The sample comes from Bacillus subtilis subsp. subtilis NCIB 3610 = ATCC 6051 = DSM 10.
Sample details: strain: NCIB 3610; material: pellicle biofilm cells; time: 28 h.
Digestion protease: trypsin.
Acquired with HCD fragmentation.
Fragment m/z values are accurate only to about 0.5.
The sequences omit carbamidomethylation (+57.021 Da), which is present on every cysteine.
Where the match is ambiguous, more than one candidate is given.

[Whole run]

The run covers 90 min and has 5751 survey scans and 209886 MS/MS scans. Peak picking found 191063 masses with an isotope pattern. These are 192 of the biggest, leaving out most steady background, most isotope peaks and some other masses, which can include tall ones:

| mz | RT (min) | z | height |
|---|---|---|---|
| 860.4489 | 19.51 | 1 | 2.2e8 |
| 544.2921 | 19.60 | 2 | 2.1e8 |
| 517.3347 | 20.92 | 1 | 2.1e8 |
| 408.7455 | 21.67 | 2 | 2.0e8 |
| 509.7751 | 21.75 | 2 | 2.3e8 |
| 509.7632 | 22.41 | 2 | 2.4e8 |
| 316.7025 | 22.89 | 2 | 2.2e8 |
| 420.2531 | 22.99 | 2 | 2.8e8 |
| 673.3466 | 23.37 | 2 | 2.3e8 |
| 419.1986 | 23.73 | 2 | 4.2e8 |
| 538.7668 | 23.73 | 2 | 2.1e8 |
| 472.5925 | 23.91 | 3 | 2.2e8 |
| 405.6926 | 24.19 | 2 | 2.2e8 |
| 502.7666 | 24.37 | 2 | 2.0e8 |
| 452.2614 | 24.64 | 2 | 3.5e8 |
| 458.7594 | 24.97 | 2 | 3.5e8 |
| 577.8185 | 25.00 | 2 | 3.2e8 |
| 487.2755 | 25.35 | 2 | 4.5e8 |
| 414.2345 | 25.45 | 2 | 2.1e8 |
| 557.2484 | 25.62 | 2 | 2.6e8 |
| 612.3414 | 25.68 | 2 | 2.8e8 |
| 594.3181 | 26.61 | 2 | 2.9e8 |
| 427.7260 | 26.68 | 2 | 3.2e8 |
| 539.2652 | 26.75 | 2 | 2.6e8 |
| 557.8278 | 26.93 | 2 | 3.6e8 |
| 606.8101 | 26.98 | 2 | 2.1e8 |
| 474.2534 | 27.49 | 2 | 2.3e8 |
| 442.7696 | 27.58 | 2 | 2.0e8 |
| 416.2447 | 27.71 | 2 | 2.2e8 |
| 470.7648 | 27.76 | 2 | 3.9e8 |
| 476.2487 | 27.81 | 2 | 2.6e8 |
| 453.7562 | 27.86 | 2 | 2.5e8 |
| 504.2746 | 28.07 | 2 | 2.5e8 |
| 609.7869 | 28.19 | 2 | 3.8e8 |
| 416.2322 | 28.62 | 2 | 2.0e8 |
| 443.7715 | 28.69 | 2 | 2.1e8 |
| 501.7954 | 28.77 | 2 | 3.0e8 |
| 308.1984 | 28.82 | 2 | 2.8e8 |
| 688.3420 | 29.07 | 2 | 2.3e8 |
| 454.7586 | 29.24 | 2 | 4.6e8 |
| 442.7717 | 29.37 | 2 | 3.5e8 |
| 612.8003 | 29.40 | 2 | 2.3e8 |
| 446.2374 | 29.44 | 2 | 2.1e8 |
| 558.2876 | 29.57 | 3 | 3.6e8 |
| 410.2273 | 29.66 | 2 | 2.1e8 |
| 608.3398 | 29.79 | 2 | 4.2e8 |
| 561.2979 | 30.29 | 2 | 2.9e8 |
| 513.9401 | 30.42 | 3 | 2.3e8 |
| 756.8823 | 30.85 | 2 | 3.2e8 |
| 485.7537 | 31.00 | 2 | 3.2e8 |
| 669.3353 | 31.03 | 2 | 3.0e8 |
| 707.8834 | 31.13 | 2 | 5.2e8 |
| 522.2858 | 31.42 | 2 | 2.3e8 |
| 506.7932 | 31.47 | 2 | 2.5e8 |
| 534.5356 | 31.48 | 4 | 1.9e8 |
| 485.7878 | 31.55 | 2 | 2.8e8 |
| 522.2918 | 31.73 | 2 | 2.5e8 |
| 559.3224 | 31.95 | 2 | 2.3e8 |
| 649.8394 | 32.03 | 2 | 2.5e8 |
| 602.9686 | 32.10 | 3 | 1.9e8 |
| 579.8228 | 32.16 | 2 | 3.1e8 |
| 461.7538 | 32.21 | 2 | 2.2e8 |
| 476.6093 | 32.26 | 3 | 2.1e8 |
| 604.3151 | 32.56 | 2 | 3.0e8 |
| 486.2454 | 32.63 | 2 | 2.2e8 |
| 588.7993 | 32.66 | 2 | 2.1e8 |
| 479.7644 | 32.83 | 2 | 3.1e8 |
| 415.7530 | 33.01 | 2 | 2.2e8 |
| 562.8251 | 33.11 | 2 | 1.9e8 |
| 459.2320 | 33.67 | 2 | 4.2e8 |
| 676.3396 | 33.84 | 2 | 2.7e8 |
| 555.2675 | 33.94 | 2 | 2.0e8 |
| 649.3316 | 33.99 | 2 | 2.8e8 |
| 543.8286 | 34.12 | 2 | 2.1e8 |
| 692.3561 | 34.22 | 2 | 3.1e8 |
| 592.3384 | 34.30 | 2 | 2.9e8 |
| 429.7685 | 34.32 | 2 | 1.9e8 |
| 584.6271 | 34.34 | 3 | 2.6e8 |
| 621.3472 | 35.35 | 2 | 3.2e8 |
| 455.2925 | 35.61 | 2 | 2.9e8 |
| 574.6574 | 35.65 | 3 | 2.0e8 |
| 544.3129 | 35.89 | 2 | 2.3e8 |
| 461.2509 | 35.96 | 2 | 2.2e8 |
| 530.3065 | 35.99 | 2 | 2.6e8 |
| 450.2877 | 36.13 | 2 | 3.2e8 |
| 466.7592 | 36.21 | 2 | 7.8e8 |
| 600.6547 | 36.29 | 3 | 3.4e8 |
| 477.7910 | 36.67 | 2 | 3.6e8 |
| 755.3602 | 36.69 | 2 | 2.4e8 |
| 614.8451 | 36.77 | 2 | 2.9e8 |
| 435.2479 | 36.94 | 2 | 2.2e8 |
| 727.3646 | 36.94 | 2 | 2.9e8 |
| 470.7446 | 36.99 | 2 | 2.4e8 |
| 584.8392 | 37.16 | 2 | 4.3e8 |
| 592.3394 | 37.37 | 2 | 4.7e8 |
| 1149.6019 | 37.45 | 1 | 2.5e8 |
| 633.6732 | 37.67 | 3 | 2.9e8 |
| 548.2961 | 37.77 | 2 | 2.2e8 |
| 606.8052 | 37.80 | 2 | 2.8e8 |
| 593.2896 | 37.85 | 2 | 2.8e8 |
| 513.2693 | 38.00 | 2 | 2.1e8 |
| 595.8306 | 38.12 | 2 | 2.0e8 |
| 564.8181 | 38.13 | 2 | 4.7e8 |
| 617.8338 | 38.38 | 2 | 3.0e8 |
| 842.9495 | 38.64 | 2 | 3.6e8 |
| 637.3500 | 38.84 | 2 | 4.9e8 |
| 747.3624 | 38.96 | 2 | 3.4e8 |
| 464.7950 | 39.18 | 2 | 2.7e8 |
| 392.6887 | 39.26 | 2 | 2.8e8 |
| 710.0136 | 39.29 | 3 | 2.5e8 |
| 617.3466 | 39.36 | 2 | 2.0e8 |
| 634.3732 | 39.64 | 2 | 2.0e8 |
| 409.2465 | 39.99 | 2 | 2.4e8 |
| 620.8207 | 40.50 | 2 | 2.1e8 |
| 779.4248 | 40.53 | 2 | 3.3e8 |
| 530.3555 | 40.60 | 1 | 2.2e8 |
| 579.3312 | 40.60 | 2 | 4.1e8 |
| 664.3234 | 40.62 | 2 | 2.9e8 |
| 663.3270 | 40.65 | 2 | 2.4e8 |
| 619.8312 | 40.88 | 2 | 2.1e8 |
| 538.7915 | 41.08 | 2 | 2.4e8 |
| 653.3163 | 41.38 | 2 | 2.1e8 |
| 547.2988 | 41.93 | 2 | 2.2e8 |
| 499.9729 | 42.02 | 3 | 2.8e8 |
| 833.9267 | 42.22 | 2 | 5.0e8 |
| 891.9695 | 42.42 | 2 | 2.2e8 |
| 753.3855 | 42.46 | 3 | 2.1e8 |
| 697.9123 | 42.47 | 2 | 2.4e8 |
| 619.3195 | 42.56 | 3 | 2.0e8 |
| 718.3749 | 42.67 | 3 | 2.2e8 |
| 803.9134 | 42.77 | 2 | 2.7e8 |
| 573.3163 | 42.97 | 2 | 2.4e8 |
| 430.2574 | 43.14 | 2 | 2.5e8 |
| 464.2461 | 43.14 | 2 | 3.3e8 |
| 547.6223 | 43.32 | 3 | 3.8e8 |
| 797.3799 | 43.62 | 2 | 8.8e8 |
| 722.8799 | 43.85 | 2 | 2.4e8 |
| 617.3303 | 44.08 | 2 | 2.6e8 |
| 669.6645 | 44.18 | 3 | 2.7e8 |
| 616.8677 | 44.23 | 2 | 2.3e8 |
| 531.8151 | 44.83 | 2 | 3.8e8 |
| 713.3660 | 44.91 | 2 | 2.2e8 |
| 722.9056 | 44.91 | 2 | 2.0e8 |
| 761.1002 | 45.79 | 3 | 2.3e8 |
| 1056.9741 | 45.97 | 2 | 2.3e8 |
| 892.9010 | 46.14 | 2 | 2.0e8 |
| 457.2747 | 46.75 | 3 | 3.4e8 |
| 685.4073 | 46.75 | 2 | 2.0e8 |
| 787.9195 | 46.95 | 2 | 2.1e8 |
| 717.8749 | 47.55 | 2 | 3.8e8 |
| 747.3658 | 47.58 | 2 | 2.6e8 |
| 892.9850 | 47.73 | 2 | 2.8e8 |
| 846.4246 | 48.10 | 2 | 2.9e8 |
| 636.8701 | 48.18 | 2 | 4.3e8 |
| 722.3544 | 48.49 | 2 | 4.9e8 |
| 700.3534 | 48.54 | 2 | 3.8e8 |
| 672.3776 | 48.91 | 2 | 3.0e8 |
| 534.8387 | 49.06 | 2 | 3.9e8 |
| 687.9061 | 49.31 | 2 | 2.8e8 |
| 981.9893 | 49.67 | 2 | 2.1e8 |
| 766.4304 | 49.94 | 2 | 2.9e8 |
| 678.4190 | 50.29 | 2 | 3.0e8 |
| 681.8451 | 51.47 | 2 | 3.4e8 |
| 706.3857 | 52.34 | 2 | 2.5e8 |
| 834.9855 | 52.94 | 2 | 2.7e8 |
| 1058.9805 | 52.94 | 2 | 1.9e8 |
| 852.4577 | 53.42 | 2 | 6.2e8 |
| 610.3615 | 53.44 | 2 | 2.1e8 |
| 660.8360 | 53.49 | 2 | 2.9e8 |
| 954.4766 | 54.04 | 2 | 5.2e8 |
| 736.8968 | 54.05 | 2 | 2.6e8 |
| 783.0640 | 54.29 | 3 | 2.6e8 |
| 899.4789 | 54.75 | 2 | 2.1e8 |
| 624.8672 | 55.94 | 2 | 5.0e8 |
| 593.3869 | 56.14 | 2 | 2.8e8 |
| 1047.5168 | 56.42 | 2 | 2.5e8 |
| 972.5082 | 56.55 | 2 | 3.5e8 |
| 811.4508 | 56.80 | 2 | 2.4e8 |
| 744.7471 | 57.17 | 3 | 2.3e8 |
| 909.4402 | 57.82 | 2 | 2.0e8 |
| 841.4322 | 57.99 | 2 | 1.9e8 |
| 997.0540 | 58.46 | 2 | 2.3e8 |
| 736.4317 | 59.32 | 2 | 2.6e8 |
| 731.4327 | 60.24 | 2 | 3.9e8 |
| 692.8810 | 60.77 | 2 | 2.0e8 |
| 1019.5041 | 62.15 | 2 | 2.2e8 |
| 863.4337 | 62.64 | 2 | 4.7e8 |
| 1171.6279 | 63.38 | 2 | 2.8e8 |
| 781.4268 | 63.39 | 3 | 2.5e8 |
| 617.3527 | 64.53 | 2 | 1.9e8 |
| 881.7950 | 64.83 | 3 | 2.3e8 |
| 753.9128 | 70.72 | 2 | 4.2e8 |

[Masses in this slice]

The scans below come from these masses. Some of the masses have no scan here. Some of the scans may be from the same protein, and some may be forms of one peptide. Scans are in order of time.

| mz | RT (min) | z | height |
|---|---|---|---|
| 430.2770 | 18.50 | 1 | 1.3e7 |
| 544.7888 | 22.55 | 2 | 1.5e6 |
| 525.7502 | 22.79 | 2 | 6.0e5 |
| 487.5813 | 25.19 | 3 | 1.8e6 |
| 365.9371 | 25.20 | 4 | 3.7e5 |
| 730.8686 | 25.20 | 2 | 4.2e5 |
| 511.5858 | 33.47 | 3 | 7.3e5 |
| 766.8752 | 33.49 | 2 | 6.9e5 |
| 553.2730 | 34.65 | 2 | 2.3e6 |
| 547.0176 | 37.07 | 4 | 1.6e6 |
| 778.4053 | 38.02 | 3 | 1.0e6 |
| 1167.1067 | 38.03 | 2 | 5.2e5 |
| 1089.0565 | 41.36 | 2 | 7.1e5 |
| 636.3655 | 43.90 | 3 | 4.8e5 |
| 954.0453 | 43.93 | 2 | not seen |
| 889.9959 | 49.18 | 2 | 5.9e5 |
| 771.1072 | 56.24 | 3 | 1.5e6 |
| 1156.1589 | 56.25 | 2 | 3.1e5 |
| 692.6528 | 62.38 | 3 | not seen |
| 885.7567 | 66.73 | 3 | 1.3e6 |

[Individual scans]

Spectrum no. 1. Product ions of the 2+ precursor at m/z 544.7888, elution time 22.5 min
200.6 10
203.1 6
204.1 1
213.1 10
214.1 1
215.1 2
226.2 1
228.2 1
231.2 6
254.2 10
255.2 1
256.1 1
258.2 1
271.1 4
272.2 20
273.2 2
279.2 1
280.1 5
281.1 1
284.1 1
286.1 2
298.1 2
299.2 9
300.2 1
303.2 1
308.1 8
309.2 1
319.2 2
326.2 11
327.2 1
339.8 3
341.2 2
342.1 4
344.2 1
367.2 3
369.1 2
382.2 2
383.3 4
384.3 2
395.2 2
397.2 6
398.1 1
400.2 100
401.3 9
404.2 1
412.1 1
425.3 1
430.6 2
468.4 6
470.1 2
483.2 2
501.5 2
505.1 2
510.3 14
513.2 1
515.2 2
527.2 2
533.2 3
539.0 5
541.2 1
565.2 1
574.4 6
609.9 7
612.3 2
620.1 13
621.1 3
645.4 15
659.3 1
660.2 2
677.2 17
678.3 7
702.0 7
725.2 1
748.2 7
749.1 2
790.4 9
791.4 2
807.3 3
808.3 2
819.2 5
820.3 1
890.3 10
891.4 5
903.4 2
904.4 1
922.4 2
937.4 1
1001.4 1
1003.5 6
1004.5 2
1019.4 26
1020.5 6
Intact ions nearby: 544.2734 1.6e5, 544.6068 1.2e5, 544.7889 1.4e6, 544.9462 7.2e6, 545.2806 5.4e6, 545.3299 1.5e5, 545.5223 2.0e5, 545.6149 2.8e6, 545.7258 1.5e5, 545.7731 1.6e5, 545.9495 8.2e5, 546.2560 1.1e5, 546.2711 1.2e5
Identified fragments:
- 533.2: y5
- 620.1: y6
- 677.2: y7
- 790.4: y8
- 903.4: y9
- 299.2: b3
- 515.2: y5-H2O
- 660.2: y7-NH3
- 395.2: b4-NH3
- 271.1: a3
- 621.1: y6 isotope
- 678.3: y7 isotope
- 791.4: y8 isotope
- 904.4: y9 isotope
Candidate: ANLLGSGNQSK
Estimated confidence: 0.90
Other candidates: -
Protein: Polyketide synthase PksR (pksR, O31784)

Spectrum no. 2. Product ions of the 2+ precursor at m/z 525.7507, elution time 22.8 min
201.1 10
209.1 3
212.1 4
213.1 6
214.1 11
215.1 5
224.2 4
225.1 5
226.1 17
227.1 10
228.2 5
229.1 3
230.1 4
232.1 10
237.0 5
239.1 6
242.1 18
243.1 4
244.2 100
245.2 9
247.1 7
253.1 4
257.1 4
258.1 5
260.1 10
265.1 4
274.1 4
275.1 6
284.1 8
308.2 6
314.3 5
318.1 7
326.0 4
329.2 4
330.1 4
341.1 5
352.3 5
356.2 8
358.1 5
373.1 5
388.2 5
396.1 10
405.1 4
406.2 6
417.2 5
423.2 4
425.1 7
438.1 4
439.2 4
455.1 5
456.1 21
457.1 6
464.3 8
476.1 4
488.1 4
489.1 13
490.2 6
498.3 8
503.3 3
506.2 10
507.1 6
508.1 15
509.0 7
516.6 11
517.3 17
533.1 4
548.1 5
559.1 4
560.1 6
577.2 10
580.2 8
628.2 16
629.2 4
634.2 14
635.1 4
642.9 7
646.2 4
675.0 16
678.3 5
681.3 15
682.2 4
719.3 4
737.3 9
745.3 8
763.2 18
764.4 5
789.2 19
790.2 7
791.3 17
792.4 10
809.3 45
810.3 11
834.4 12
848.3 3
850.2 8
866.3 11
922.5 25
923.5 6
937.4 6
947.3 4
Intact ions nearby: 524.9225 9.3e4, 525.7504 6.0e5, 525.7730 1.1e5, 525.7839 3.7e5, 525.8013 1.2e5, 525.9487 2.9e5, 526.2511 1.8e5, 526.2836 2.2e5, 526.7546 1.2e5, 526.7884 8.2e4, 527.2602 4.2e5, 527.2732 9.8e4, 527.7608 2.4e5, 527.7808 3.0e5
Identified fragments:
- 244.2: y2
- 456.1: y4
- 628.2: y6
- 791.3: y7
- 396.1: y7²⁺
- 922.5: y8
- 260.1: b2
- 423.2: b3
- 226.1: y2-H2O
- 341.1: y3-H2O
- 242.1: b2-H2O
- 405.1: b3-H2O
- 406.2: b3-NH3
- 506.2: b4-H2O
- 577.2: b5-H2O
- 789.2: b7-H2O
- 232.1: a2
- 516.6: p-H2O²⁺
- 457.1: y4 isotope
- 629.2: y6 isotope
- 792.4: y7 isotope
- 923.5: y8 isotope
Candidate: QMYTAPDPK
Estimated confidence: 0.98
Other candidates: -
Protein: Polyketide synthase PksR (pksR, O31784)

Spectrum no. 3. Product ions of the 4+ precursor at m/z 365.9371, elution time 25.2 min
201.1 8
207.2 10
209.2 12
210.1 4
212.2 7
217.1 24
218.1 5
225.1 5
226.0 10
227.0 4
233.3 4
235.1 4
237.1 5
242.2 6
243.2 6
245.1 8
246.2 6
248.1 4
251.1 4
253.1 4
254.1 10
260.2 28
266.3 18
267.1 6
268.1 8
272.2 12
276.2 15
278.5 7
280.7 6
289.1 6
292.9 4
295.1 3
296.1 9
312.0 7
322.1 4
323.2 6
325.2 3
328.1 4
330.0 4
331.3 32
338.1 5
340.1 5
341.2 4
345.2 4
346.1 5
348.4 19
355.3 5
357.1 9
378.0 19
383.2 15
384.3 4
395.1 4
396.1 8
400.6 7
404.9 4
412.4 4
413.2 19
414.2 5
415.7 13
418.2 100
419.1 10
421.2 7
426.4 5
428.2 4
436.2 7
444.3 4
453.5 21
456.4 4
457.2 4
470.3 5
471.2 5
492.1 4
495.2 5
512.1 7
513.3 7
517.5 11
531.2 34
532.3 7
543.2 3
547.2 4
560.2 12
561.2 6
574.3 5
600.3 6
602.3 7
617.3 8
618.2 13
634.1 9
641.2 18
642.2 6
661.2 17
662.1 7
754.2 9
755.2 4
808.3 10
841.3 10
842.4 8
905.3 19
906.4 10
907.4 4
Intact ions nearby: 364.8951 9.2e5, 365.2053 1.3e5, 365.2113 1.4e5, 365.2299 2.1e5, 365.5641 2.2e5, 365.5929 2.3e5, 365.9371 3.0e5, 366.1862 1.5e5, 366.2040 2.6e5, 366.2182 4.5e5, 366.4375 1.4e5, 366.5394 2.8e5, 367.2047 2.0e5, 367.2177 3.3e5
Identified fragments:
- 276.2: y2
- 413.2: y3
- 207.2: y3²⁺
- 560.2: y4
- 661.2: y5
- 331.3: y5²⁺
- 808.3: y6
- 905.3: y7
- 453.5: y7²⁺
- 517.5: y8²⁺
- 415.7: y10³⁺
- 217.1: b2
- 428.2: b4
- 296.1: b3-H2O
- 414.2: y3 isotope
- 662.1: y5 isotope
- 906.4: y7 isotope
Candidate: TDPNKPFTFHTR
Estimated confidence: 0.99
Other candidates: -
Protein: Polyketide synthase PksR (pksR, O31784)

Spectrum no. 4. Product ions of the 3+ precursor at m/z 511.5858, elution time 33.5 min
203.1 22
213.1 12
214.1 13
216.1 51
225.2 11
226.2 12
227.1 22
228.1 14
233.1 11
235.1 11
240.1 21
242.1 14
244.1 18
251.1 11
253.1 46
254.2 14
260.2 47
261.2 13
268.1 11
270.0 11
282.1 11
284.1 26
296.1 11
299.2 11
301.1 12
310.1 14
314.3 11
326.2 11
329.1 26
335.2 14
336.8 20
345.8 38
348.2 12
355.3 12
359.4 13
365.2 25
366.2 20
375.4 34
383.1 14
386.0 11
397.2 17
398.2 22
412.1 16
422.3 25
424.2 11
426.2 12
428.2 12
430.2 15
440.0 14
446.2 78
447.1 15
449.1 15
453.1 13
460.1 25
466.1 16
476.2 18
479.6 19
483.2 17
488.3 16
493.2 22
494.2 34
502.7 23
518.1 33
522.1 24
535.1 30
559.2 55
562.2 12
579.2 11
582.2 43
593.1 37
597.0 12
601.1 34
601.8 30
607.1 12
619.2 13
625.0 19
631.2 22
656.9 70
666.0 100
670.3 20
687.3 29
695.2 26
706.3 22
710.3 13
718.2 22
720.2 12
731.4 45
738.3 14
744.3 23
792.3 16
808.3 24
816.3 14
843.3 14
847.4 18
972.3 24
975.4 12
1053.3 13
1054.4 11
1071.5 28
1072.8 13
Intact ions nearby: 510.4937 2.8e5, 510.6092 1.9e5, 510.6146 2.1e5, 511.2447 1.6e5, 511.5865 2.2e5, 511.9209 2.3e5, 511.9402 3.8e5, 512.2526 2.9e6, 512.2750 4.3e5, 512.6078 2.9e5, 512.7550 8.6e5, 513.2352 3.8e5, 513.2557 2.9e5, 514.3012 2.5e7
Identified fragments:
- 260.2: y2
- 359.4: y3
- 430.2: y4
- 706.3: y6
- 422.3: y7²⁺
- 601.1: y10²⁺
- 666.0: y11²⁺
- 731.4: y12²⁺
- 203.1: b2
- 345.8: b6²⁺
Candidate: AMEDQDHIYAVIK
Estimated confidence: 0.99
Other candidates: -
Protein: Polyketide synthase PksR (pksR, O31784)

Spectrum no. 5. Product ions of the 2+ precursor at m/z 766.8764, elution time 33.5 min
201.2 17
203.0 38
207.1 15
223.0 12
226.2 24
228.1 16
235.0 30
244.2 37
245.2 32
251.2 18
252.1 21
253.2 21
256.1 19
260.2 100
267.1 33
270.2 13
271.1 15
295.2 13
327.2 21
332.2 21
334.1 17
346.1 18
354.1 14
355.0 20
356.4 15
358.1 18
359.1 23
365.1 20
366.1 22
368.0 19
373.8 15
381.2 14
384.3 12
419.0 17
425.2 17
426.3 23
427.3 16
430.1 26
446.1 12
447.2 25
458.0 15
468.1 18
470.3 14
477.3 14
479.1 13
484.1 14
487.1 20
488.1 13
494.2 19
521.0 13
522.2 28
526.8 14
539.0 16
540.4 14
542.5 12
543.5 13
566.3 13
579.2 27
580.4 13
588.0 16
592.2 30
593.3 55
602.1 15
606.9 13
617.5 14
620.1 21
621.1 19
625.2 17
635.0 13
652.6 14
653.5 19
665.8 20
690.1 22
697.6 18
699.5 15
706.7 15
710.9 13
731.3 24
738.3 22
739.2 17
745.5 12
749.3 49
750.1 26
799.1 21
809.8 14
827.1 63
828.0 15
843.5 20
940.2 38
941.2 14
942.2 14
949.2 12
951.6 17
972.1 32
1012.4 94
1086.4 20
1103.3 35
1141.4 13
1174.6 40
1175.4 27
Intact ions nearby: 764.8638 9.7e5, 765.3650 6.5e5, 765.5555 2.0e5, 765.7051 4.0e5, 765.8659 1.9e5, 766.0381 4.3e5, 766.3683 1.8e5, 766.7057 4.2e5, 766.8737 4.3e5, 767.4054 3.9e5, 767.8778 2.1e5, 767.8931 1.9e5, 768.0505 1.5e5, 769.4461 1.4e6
The same neutral mass as scan 4, in a different charge state and at about the same time. The peaks in common include scan 4's b2, y2, y3 and y4.
Identified fragments:
- 260.2: y2
- 359.1: y3
- 430.1: y4
- 593.3: y5
- 843.5: y7
- 1086.4: y9
- 203.0: b2
- 332.2: b3
- 447.2: b4
- 690.1: b6
- 827.1: b7
- 940.2: b8
- 1103.3: b9
- 1174.6: b10
- 419.0: a4
- 828.0: b7 isotope
- 941.2: b8 isotope
- 1175.4: b10 isotope
Candidate: AMEDQDHIYAVIK
Estimated confidence: 0.99
Other candidates: -
Protein: Polyketide synthase PksR (pksR, O31784)

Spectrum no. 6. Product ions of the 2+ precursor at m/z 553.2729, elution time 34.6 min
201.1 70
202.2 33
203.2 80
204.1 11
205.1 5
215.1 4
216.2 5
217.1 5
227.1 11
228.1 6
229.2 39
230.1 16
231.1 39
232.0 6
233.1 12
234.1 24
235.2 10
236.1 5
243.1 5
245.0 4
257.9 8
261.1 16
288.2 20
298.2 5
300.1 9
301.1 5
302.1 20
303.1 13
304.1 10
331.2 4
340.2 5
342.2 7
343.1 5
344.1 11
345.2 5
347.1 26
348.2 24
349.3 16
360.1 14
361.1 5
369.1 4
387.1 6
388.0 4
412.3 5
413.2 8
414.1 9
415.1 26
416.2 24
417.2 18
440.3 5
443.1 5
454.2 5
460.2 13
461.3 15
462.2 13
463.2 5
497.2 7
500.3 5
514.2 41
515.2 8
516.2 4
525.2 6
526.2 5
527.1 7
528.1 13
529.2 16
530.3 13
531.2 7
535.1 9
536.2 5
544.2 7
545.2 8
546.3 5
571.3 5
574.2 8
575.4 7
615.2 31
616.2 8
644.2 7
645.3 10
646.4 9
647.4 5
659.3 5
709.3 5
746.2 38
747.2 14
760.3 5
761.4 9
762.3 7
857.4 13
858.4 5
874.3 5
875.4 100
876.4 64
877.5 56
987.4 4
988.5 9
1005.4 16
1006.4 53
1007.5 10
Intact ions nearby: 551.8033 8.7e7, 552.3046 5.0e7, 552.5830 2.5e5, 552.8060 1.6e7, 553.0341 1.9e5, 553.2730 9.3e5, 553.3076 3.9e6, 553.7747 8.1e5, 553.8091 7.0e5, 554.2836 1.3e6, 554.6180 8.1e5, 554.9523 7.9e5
Identified fragments:
- 288.2: y2
- 417.2: y3
- 514.2: y4
- 615.2: y5
- 746.2: y6
- 875.4: y7
- 1006.4: y8
- 231.1: b2
- 360.1: b3
- 497.2: y4-NH3
- 857.4: y7-H2O
- 342.2: b3-H2O
- 574.2: b5-H2O
- 203.2: a2
- 515.2: y4 isotope
- 616.2: y5 isotope
- 747.2: y6 isotope
- 876.4: y7 isotope
- 1007.5: y8 isotope
Candidate: VMEMTPELR
Estimated confidence: 0.99
Other candidates: -
Protein: Polyketide synthase PksR (pksR, O31784)

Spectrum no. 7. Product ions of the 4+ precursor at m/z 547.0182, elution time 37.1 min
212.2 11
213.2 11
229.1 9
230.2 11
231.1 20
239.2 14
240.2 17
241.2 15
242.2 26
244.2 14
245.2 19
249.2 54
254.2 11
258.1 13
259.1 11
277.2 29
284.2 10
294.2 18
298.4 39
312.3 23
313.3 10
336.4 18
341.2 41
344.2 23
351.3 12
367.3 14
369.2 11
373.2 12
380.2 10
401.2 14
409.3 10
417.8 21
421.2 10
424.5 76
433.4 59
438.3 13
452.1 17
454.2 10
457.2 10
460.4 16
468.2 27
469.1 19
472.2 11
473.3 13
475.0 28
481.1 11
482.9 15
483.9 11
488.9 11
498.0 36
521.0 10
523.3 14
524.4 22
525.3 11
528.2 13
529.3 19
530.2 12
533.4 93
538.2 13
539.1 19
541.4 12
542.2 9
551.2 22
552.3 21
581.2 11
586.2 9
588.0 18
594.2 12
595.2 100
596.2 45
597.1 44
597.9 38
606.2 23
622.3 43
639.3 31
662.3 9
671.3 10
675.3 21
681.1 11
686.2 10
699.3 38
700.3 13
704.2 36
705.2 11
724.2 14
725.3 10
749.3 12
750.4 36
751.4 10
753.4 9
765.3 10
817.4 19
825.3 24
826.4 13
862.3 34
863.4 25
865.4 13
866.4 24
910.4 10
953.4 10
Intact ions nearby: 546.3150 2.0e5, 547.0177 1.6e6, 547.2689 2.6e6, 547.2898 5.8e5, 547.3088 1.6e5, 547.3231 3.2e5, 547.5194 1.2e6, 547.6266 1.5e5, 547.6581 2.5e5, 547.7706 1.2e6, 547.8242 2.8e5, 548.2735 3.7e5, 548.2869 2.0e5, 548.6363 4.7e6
Identified fragments:
- 498.0: y3
- 595.2: y4
- 724.2: y5
- 825.3: y6
- 953.4: y7
- 662.3: y10²⁺
- 817.4: y12²⁺
- 481.1: b4
- 699.3: b6
- 862.3: b7
- 596.2: y4 isotope
- 700.3: b6 isotope
- 826.4: y6 isotope
Candidate: LEHTAFYLQEQTEPWHR
Estimated confidence: 0.99
Other candidates: -
Protein: Polyketide synthase PksR (pksR, O31784)

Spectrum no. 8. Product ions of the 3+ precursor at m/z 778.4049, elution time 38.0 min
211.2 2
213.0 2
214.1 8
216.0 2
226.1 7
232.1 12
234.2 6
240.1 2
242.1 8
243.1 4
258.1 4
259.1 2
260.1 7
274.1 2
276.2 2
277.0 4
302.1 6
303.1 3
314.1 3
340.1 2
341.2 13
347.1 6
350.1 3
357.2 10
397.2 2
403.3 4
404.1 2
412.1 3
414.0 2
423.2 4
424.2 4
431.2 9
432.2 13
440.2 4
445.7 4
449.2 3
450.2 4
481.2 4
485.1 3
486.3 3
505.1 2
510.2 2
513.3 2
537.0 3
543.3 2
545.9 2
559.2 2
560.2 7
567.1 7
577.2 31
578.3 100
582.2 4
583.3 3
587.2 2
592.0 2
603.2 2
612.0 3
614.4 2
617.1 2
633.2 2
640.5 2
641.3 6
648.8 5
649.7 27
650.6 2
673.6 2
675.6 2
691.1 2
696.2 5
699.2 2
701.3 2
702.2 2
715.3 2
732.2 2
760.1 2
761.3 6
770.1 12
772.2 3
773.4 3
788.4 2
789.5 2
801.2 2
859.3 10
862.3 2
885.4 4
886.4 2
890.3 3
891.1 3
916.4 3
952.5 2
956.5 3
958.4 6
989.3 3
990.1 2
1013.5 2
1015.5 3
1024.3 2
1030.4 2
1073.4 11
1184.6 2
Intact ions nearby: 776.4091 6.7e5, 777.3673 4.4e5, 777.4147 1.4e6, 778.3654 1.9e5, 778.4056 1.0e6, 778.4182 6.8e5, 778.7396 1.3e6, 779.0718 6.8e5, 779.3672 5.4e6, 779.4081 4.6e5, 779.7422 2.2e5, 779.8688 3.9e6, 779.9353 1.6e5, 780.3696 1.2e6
Identified fragments:
- 260.1: y2
- 357.2: y3
- 587.2: y5
- 701.3: y6
- 885.4: y8
- 1015.5: y18²⁺
- 403.3: b3
- 633.2: b5
- 761.3: b6
- 890.3: b7
- 242.1: y2-H2O
- 1073.4: b9-NH3
- 276.2: a2
- 886.4: y8 isotope
Candidate: RFVTEQEVTETQLANTEPLK
Estimated confidence: 0.90
Other candidates: -
Protein: Polyketide synthase PksR (pksR, O31784)

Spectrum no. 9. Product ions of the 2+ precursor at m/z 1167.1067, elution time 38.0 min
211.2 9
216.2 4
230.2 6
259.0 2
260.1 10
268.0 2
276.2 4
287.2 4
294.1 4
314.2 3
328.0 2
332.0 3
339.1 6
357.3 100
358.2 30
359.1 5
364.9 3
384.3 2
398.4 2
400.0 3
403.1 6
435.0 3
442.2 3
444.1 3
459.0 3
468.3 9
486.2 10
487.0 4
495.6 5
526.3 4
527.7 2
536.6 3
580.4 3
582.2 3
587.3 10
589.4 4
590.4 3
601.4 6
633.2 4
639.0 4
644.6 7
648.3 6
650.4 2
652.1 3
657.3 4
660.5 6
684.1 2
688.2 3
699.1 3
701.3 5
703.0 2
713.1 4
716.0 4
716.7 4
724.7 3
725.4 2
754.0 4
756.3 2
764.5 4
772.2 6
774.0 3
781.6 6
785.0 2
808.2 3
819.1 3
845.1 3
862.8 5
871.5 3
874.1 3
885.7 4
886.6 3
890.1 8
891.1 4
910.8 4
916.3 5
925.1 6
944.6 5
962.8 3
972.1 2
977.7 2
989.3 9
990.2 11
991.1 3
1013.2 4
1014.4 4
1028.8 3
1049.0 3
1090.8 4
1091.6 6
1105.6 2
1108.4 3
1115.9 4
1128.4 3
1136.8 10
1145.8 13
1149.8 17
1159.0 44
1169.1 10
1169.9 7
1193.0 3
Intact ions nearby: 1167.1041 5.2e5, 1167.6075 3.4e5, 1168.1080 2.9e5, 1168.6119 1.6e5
Same neutral mass as scan 8, at another charge and at about the same time. Shared peaks include scan 8's b3, b5, b7, y2, y3, y5 and y6.
Identified fragments:
- 260.1: y2
- 357.3: y3
- 587.3: y5
- 701.3: y6
- 772.2: y7
- 403.1: b3
- 633.2: b5
- 890.1: b7
- 989.3: b8
- 339.1: y3-H2O
- 468.3: y4-H2O
- 486.2: y4 or b4-H2O
- 1159.0: p-NH3²⁺
- 358.2: y3 isotope
- 891.1: b7 isotope
Candidate: RFVTEQEVTETQLANTEPLK
Estimated confidence: 0.99
Other candidates: -
Protein: Polyketide synthase PksR (pksR, O31784)

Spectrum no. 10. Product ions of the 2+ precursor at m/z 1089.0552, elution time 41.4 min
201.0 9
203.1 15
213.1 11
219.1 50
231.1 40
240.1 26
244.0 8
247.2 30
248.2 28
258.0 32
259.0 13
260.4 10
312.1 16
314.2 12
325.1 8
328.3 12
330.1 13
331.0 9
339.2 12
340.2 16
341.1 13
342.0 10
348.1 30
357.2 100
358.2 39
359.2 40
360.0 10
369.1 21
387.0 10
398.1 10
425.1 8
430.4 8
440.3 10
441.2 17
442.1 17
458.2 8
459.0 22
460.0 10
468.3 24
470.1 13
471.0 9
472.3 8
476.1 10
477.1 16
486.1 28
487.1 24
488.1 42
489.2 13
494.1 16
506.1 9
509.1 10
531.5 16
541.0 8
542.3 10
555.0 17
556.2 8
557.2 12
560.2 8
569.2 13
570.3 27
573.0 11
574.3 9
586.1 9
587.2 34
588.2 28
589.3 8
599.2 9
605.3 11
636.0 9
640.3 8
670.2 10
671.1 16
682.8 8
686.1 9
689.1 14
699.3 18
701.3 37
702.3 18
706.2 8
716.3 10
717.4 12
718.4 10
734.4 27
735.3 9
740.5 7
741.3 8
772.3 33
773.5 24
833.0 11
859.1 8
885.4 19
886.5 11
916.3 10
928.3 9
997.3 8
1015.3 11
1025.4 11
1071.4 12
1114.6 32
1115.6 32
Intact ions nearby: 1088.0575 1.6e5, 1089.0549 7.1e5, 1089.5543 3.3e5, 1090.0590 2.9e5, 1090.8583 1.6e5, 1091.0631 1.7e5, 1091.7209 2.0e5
Relative to scan 8, the neutral mass is about 156.10 Da lighter. Shared peaks include that scan's y3, y5, y6 and y8. Shifted by that mass: scan 8's b3 to 247.2 (b2 here), b5 to 477.1 (b4 here), b6 to 605.3 (b5 here), b7 to 734.4 (b6 here).
Identified fragments:
- 357.2: y3
- 486.1: y4
- 587.2: y5
- 701.3: y6
- 772.3: y7
- 885.4: y8
- 1114.6: y10
- 247.2: b2
- 348.1: b3
- 477.1: b4
- 605.3: b5
- 734.4: b6
- 339.2: y3-H2O
- 340.2: y3-NH3
- 330.1: b3-H2O
- 716.3: b6-H2O
- 717.4: b6-NH3
- 916.3: b8-H2O
- 219.1: a2
- 706.2: a6
- 702.3: y6 isotope
- 735.3: b6 isotope
- 886.5: y8 isotope
Candidate: FVTEQEVTETQLANTEPLK
Estimated confidence: 0.99
Other candidates: -
Protein: Polyketide synthase PksR (pksR, O31784)

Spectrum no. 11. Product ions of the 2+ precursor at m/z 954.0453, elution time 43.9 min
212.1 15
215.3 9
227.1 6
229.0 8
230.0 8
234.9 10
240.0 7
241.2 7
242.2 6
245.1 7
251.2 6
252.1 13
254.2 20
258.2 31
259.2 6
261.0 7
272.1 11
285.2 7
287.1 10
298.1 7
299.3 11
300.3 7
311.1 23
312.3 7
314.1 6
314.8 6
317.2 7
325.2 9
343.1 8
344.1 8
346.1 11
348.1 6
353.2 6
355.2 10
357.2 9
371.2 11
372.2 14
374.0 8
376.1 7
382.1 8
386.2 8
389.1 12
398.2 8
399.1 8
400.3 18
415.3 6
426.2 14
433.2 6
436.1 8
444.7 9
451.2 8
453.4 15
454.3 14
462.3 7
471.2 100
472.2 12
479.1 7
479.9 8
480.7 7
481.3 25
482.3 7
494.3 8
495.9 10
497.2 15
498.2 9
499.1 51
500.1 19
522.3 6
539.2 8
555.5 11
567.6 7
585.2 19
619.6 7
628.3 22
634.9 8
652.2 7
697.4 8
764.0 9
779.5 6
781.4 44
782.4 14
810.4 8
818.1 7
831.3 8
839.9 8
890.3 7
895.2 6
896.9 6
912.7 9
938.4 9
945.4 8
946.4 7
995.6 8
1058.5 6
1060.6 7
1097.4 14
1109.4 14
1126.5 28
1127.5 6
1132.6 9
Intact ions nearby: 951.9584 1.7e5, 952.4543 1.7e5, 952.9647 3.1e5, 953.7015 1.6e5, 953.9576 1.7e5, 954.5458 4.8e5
Identified fragments:
- 374.0: y3
- 471.2: y4
- 585.2: y5
- 781.4: y7
- 1097.4: y10
- 287.1: b3
- 499.1: b5
- 697.4: b7
- 810.4: b8
- 995.6: b10
- 1126.5: b11
- 382.1: b4-H2O
- 1109.4: b11-NH3
- 372.2: a4
- 472.2: y4 isotope
- 500.1: b5 isotope
- 1127.5: b11 isotope
Candidate: KGTLVPTINAMPVNPNIK
Estimated confidence: 0.99
Other candidates: -
Protein: Polyketide synthase PksR (pksR, O31784)

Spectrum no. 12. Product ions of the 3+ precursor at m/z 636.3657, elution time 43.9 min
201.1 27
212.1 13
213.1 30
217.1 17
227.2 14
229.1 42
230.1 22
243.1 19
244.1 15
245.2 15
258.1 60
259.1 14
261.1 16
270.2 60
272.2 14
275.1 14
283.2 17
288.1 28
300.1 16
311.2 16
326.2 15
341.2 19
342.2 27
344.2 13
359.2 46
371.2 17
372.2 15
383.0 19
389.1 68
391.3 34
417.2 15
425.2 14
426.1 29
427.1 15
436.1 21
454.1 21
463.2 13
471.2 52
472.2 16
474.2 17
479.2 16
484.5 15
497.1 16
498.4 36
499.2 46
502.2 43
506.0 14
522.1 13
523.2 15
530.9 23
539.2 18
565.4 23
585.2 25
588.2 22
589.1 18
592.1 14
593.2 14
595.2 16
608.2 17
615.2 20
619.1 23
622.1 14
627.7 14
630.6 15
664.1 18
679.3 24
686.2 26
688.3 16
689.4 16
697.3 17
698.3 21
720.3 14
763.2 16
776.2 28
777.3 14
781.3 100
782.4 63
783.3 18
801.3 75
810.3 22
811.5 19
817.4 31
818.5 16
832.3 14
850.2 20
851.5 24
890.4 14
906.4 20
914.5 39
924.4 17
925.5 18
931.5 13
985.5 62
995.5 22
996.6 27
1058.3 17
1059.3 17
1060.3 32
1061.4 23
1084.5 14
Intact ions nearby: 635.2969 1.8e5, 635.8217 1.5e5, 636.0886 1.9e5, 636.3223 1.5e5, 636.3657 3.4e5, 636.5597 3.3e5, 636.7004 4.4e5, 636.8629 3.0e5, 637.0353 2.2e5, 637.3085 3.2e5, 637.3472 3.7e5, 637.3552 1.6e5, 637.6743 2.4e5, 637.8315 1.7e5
The same neutral mass as scan 11, in a different charge state and at about the same time. The peaks in common include scan 11's b5, b7, b8, b10, y4, y5 and y7.
Identified fragments:
- 471.2: y4
- 585.2: y5
- 781.3: y7
- 391.3: y7²⁺
- 499.2: b5
- 697.3: b7
- 810.3: b8
- 924.4: b9
- 995.5: b10
- 498.4: b10²⁺
- 630.6: p-H2O³⁺
- 472.2: y4 isotope
- 782.4: y7 isotope
Candidate: KGTLVPTINAMPVNPNIK
Estimated confidence: 0.99
Other candidates: -
Protein: Polyketide synthase PksR (pksR, O31784)

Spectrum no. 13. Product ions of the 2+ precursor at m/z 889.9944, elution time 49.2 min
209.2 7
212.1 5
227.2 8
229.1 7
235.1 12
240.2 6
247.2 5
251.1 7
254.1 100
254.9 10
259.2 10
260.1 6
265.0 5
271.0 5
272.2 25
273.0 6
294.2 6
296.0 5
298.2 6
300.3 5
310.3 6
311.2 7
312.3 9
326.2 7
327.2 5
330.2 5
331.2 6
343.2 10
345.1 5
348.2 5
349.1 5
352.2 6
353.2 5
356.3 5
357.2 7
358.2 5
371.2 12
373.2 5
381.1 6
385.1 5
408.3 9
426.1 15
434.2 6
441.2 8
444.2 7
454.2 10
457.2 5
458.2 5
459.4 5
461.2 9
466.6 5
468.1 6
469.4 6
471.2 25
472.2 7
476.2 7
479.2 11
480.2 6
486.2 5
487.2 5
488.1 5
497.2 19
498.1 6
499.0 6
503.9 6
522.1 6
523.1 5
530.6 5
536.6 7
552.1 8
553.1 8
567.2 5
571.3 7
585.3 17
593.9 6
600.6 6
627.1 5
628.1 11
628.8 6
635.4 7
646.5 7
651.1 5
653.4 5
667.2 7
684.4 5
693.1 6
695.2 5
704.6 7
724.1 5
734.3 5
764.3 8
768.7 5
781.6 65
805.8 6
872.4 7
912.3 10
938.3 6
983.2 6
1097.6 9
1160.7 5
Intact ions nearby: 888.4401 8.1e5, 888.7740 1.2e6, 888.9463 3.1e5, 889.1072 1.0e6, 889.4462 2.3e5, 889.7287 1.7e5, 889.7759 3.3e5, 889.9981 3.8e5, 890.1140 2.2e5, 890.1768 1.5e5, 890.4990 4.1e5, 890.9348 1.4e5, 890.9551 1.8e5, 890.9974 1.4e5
Compared with scan 12, the neutral mass is about 128.10 Da lighter. Recurring here: that scan's y4, y5 and y7. Shifted by that mass: that scan's b5 to 371.2 (b4 here).
Identified fragments:
- 471.2: y4
- 585.3: y5
- 684.4: y6
- 781.6: y7
- 912.3: y8
- 1097.6: y10
- 272.2: b3
- 371.2: b4
- 468.1: b5
- 357.2: y3-NH3
- 454.2: y4-NH3
- 254.1: b3-H2O
- 343.2: a4
- 472.2: y4 isotope
Candidate: GTLVPTINAMPVNPNIK
Estimated confidence: 0.99
Other candidates: -
Protein: Polyketide synthase PksR (pksR, O31784)

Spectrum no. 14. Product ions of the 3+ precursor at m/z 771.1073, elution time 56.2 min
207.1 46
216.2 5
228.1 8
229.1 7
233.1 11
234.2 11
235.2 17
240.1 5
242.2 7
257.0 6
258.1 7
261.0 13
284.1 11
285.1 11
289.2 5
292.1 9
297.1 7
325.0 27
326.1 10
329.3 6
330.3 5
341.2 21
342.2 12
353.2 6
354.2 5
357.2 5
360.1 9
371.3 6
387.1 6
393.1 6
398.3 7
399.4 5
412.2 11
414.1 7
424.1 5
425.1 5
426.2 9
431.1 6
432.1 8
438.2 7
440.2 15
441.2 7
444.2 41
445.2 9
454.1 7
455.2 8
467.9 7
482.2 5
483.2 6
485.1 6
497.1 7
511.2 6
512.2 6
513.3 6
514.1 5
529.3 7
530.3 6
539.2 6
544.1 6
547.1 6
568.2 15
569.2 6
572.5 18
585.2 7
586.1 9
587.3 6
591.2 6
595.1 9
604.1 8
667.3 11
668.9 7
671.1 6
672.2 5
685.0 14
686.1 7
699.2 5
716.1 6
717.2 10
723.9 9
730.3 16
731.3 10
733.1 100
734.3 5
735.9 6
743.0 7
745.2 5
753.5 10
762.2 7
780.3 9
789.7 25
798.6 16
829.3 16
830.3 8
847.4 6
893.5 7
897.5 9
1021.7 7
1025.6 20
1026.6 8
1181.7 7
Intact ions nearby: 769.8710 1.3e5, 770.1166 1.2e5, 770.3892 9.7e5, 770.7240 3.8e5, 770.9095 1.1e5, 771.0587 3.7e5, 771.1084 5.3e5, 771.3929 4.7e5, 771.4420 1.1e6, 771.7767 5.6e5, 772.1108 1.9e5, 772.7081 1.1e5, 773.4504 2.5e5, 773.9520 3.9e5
Identified fragments:
- 444.2: y4
- 572.5: y5
- 798.6: y7
- 897.5: y8
- 1025.6: y10
- 1181.7: y12
- 733.1: y15²⁺
- 789.7: y16²⁺
- 235.2: b2
- 292.1: b3
- 393.1: b4
- 847.4: b9
- 216.2: y2-H2O
- 207.1: a2
- 445.2: y4 isotope
- 1026.6: y10 isotope
Candidate: SFGTGNGLIPGEGVGAVLLKPLSK
Estimated confidence: 0.99
Other candidates: -
Protein: Polyketide synthase PksR (pksR, O31784)

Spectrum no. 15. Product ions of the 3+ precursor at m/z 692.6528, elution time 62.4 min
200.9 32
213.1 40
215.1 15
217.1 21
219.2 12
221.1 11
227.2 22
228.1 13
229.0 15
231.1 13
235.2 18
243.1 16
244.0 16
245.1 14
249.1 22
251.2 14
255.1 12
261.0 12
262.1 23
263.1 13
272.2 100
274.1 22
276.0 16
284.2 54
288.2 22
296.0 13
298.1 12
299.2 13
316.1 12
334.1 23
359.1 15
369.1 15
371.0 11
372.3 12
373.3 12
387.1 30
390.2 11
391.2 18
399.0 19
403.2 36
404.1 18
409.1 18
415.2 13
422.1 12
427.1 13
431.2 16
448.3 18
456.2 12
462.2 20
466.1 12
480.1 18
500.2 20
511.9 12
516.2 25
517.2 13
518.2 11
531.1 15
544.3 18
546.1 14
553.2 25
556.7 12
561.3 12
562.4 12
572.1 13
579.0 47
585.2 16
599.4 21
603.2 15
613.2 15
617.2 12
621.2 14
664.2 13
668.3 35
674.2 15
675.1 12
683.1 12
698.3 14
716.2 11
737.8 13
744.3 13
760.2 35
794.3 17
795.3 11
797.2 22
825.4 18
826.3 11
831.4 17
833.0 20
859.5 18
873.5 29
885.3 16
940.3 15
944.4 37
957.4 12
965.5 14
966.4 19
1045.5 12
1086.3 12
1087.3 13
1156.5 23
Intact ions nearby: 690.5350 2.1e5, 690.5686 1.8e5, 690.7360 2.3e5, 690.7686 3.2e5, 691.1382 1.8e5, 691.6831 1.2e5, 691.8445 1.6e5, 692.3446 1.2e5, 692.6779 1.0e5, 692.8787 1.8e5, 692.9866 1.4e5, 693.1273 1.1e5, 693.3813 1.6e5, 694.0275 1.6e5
Identified fragments:
- 276.0: y2
- 553.2: y5
- 668.3: y6
- 797.2: y7
- 944.4: y8
- 1045.5: y9
- 274.1: b2
- 387.1: b3
- 617.2: b5
- 422.1: y3-NH3
- 516.2: b4 or b8²⁺
Candidate: LCLETVWETFEDGGYTR
Estimated confidence: 0.99
Other candidates: -
Protein: Polyketide synthase PksR (pksR, O31784)

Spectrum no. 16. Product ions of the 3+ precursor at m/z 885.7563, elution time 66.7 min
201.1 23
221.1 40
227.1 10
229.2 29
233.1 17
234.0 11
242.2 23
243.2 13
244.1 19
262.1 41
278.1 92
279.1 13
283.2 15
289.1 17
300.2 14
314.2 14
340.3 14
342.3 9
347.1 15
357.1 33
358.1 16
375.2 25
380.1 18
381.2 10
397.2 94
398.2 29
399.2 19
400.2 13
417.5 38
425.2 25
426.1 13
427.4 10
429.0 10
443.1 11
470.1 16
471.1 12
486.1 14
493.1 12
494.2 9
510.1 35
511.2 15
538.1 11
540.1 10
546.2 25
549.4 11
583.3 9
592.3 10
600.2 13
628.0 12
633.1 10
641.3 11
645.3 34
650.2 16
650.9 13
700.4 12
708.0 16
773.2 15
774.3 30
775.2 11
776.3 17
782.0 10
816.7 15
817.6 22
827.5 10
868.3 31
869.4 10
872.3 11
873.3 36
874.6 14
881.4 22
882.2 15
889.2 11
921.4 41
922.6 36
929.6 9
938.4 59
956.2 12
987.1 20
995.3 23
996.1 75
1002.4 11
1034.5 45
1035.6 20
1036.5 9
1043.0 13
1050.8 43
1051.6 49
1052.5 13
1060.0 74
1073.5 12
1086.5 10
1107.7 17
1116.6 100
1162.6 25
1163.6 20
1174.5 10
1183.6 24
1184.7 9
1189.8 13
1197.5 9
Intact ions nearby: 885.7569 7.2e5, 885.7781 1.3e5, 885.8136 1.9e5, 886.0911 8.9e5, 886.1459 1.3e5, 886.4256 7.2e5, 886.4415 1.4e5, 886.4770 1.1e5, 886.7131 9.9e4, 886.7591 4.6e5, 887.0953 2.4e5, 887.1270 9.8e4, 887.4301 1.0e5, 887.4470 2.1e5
Identified fragments:
- 289.1: y2
- 645.3: y5
- 774.3: y6
- 921.4: y7
- 1034.5: y8
- 1162.6: y9
- 708.0: y11²⁺
- 881.4: y14²⁺
- 938.4: y15²⁺
- 1189.8: y19²⁺
- 221.1: b2
- 278.1: b3
- 425.2: b4
- 868.3: b15²⁺
- 775.2: y6 isotope
- 1035.6: y8 isotope
- 1163.6: y9 isotope
Candidate: YGGFLQDIEAFDHQLFEVEQNR
Estimated confidence: 0.99
Other candidates: -
Protein: Polyketide synthase PksR (pksR, O31784)

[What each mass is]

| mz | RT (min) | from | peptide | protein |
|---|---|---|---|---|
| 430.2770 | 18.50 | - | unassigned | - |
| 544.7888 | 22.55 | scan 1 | ANLLGSGNQSK | pksR |
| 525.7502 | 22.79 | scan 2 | QMYTAPDPK | pksR |
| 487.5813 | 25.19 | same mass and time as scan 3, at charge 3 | TDPNKPFTFHTR | pksR |
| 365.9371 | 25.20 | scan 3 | TDPNKPFTFHTR | pksR |
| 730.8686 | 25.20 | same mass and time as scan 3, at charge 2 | TDPNKPFTFHTR | pksR |
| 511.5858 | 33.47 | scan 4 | AMEDQDHIYAVIK | pksR |
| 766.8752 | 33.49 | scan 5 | AMEDQDHIYAVIK | pksR |
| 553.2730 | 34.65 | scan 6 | VMEMTPELR | pksR |
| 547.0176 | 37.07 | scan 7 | LEHTAFYLQEQTEPWHR | pksR |
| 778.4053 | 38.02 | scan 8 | RFVTEQEVTETQLANTEPLK | pksR |
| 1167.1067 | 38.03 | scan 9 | RFVTEQEVTETQLANTEPLK | pksR |
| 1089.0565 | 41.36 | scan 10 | FVTEQEVTETQLANTEPLK | pksR |
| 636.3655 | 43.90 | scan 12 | KGTLVPTINAMPVNPNIK | pksR |
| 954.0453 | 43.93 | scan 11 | KGTLVPTINAMPVNPNIK | pksR |
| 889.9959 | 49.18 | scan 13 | GTLVPTINAMPVNPNIK | pksR |
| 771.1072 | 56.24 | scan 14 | SFGTGNGLIPGEGVGAVLLKPLSK | pksR |
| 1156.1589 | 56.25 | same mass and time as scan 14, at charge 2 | SFGTGNGLIPGEGVGAVLLKPLSK | pksR |
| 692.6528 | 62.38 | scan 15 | LCLETVWETFEDGGYTR | pksR |
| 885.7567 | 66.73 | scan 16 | YGGFLQDIEAFDHQLFEVEQNR | pksR |

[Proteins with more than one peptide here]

- Scans 1, 2, 3, 4, 5, 6, 7, 8, 9, 10, 11, 12, 13, 14, 15 and 16: 13 peptides of Polyketide synthase PksR (pksR, O31784). These scans cover residues 479-510, 588-635, 742-789, 800-808 and 893-927 of its 2543 residues.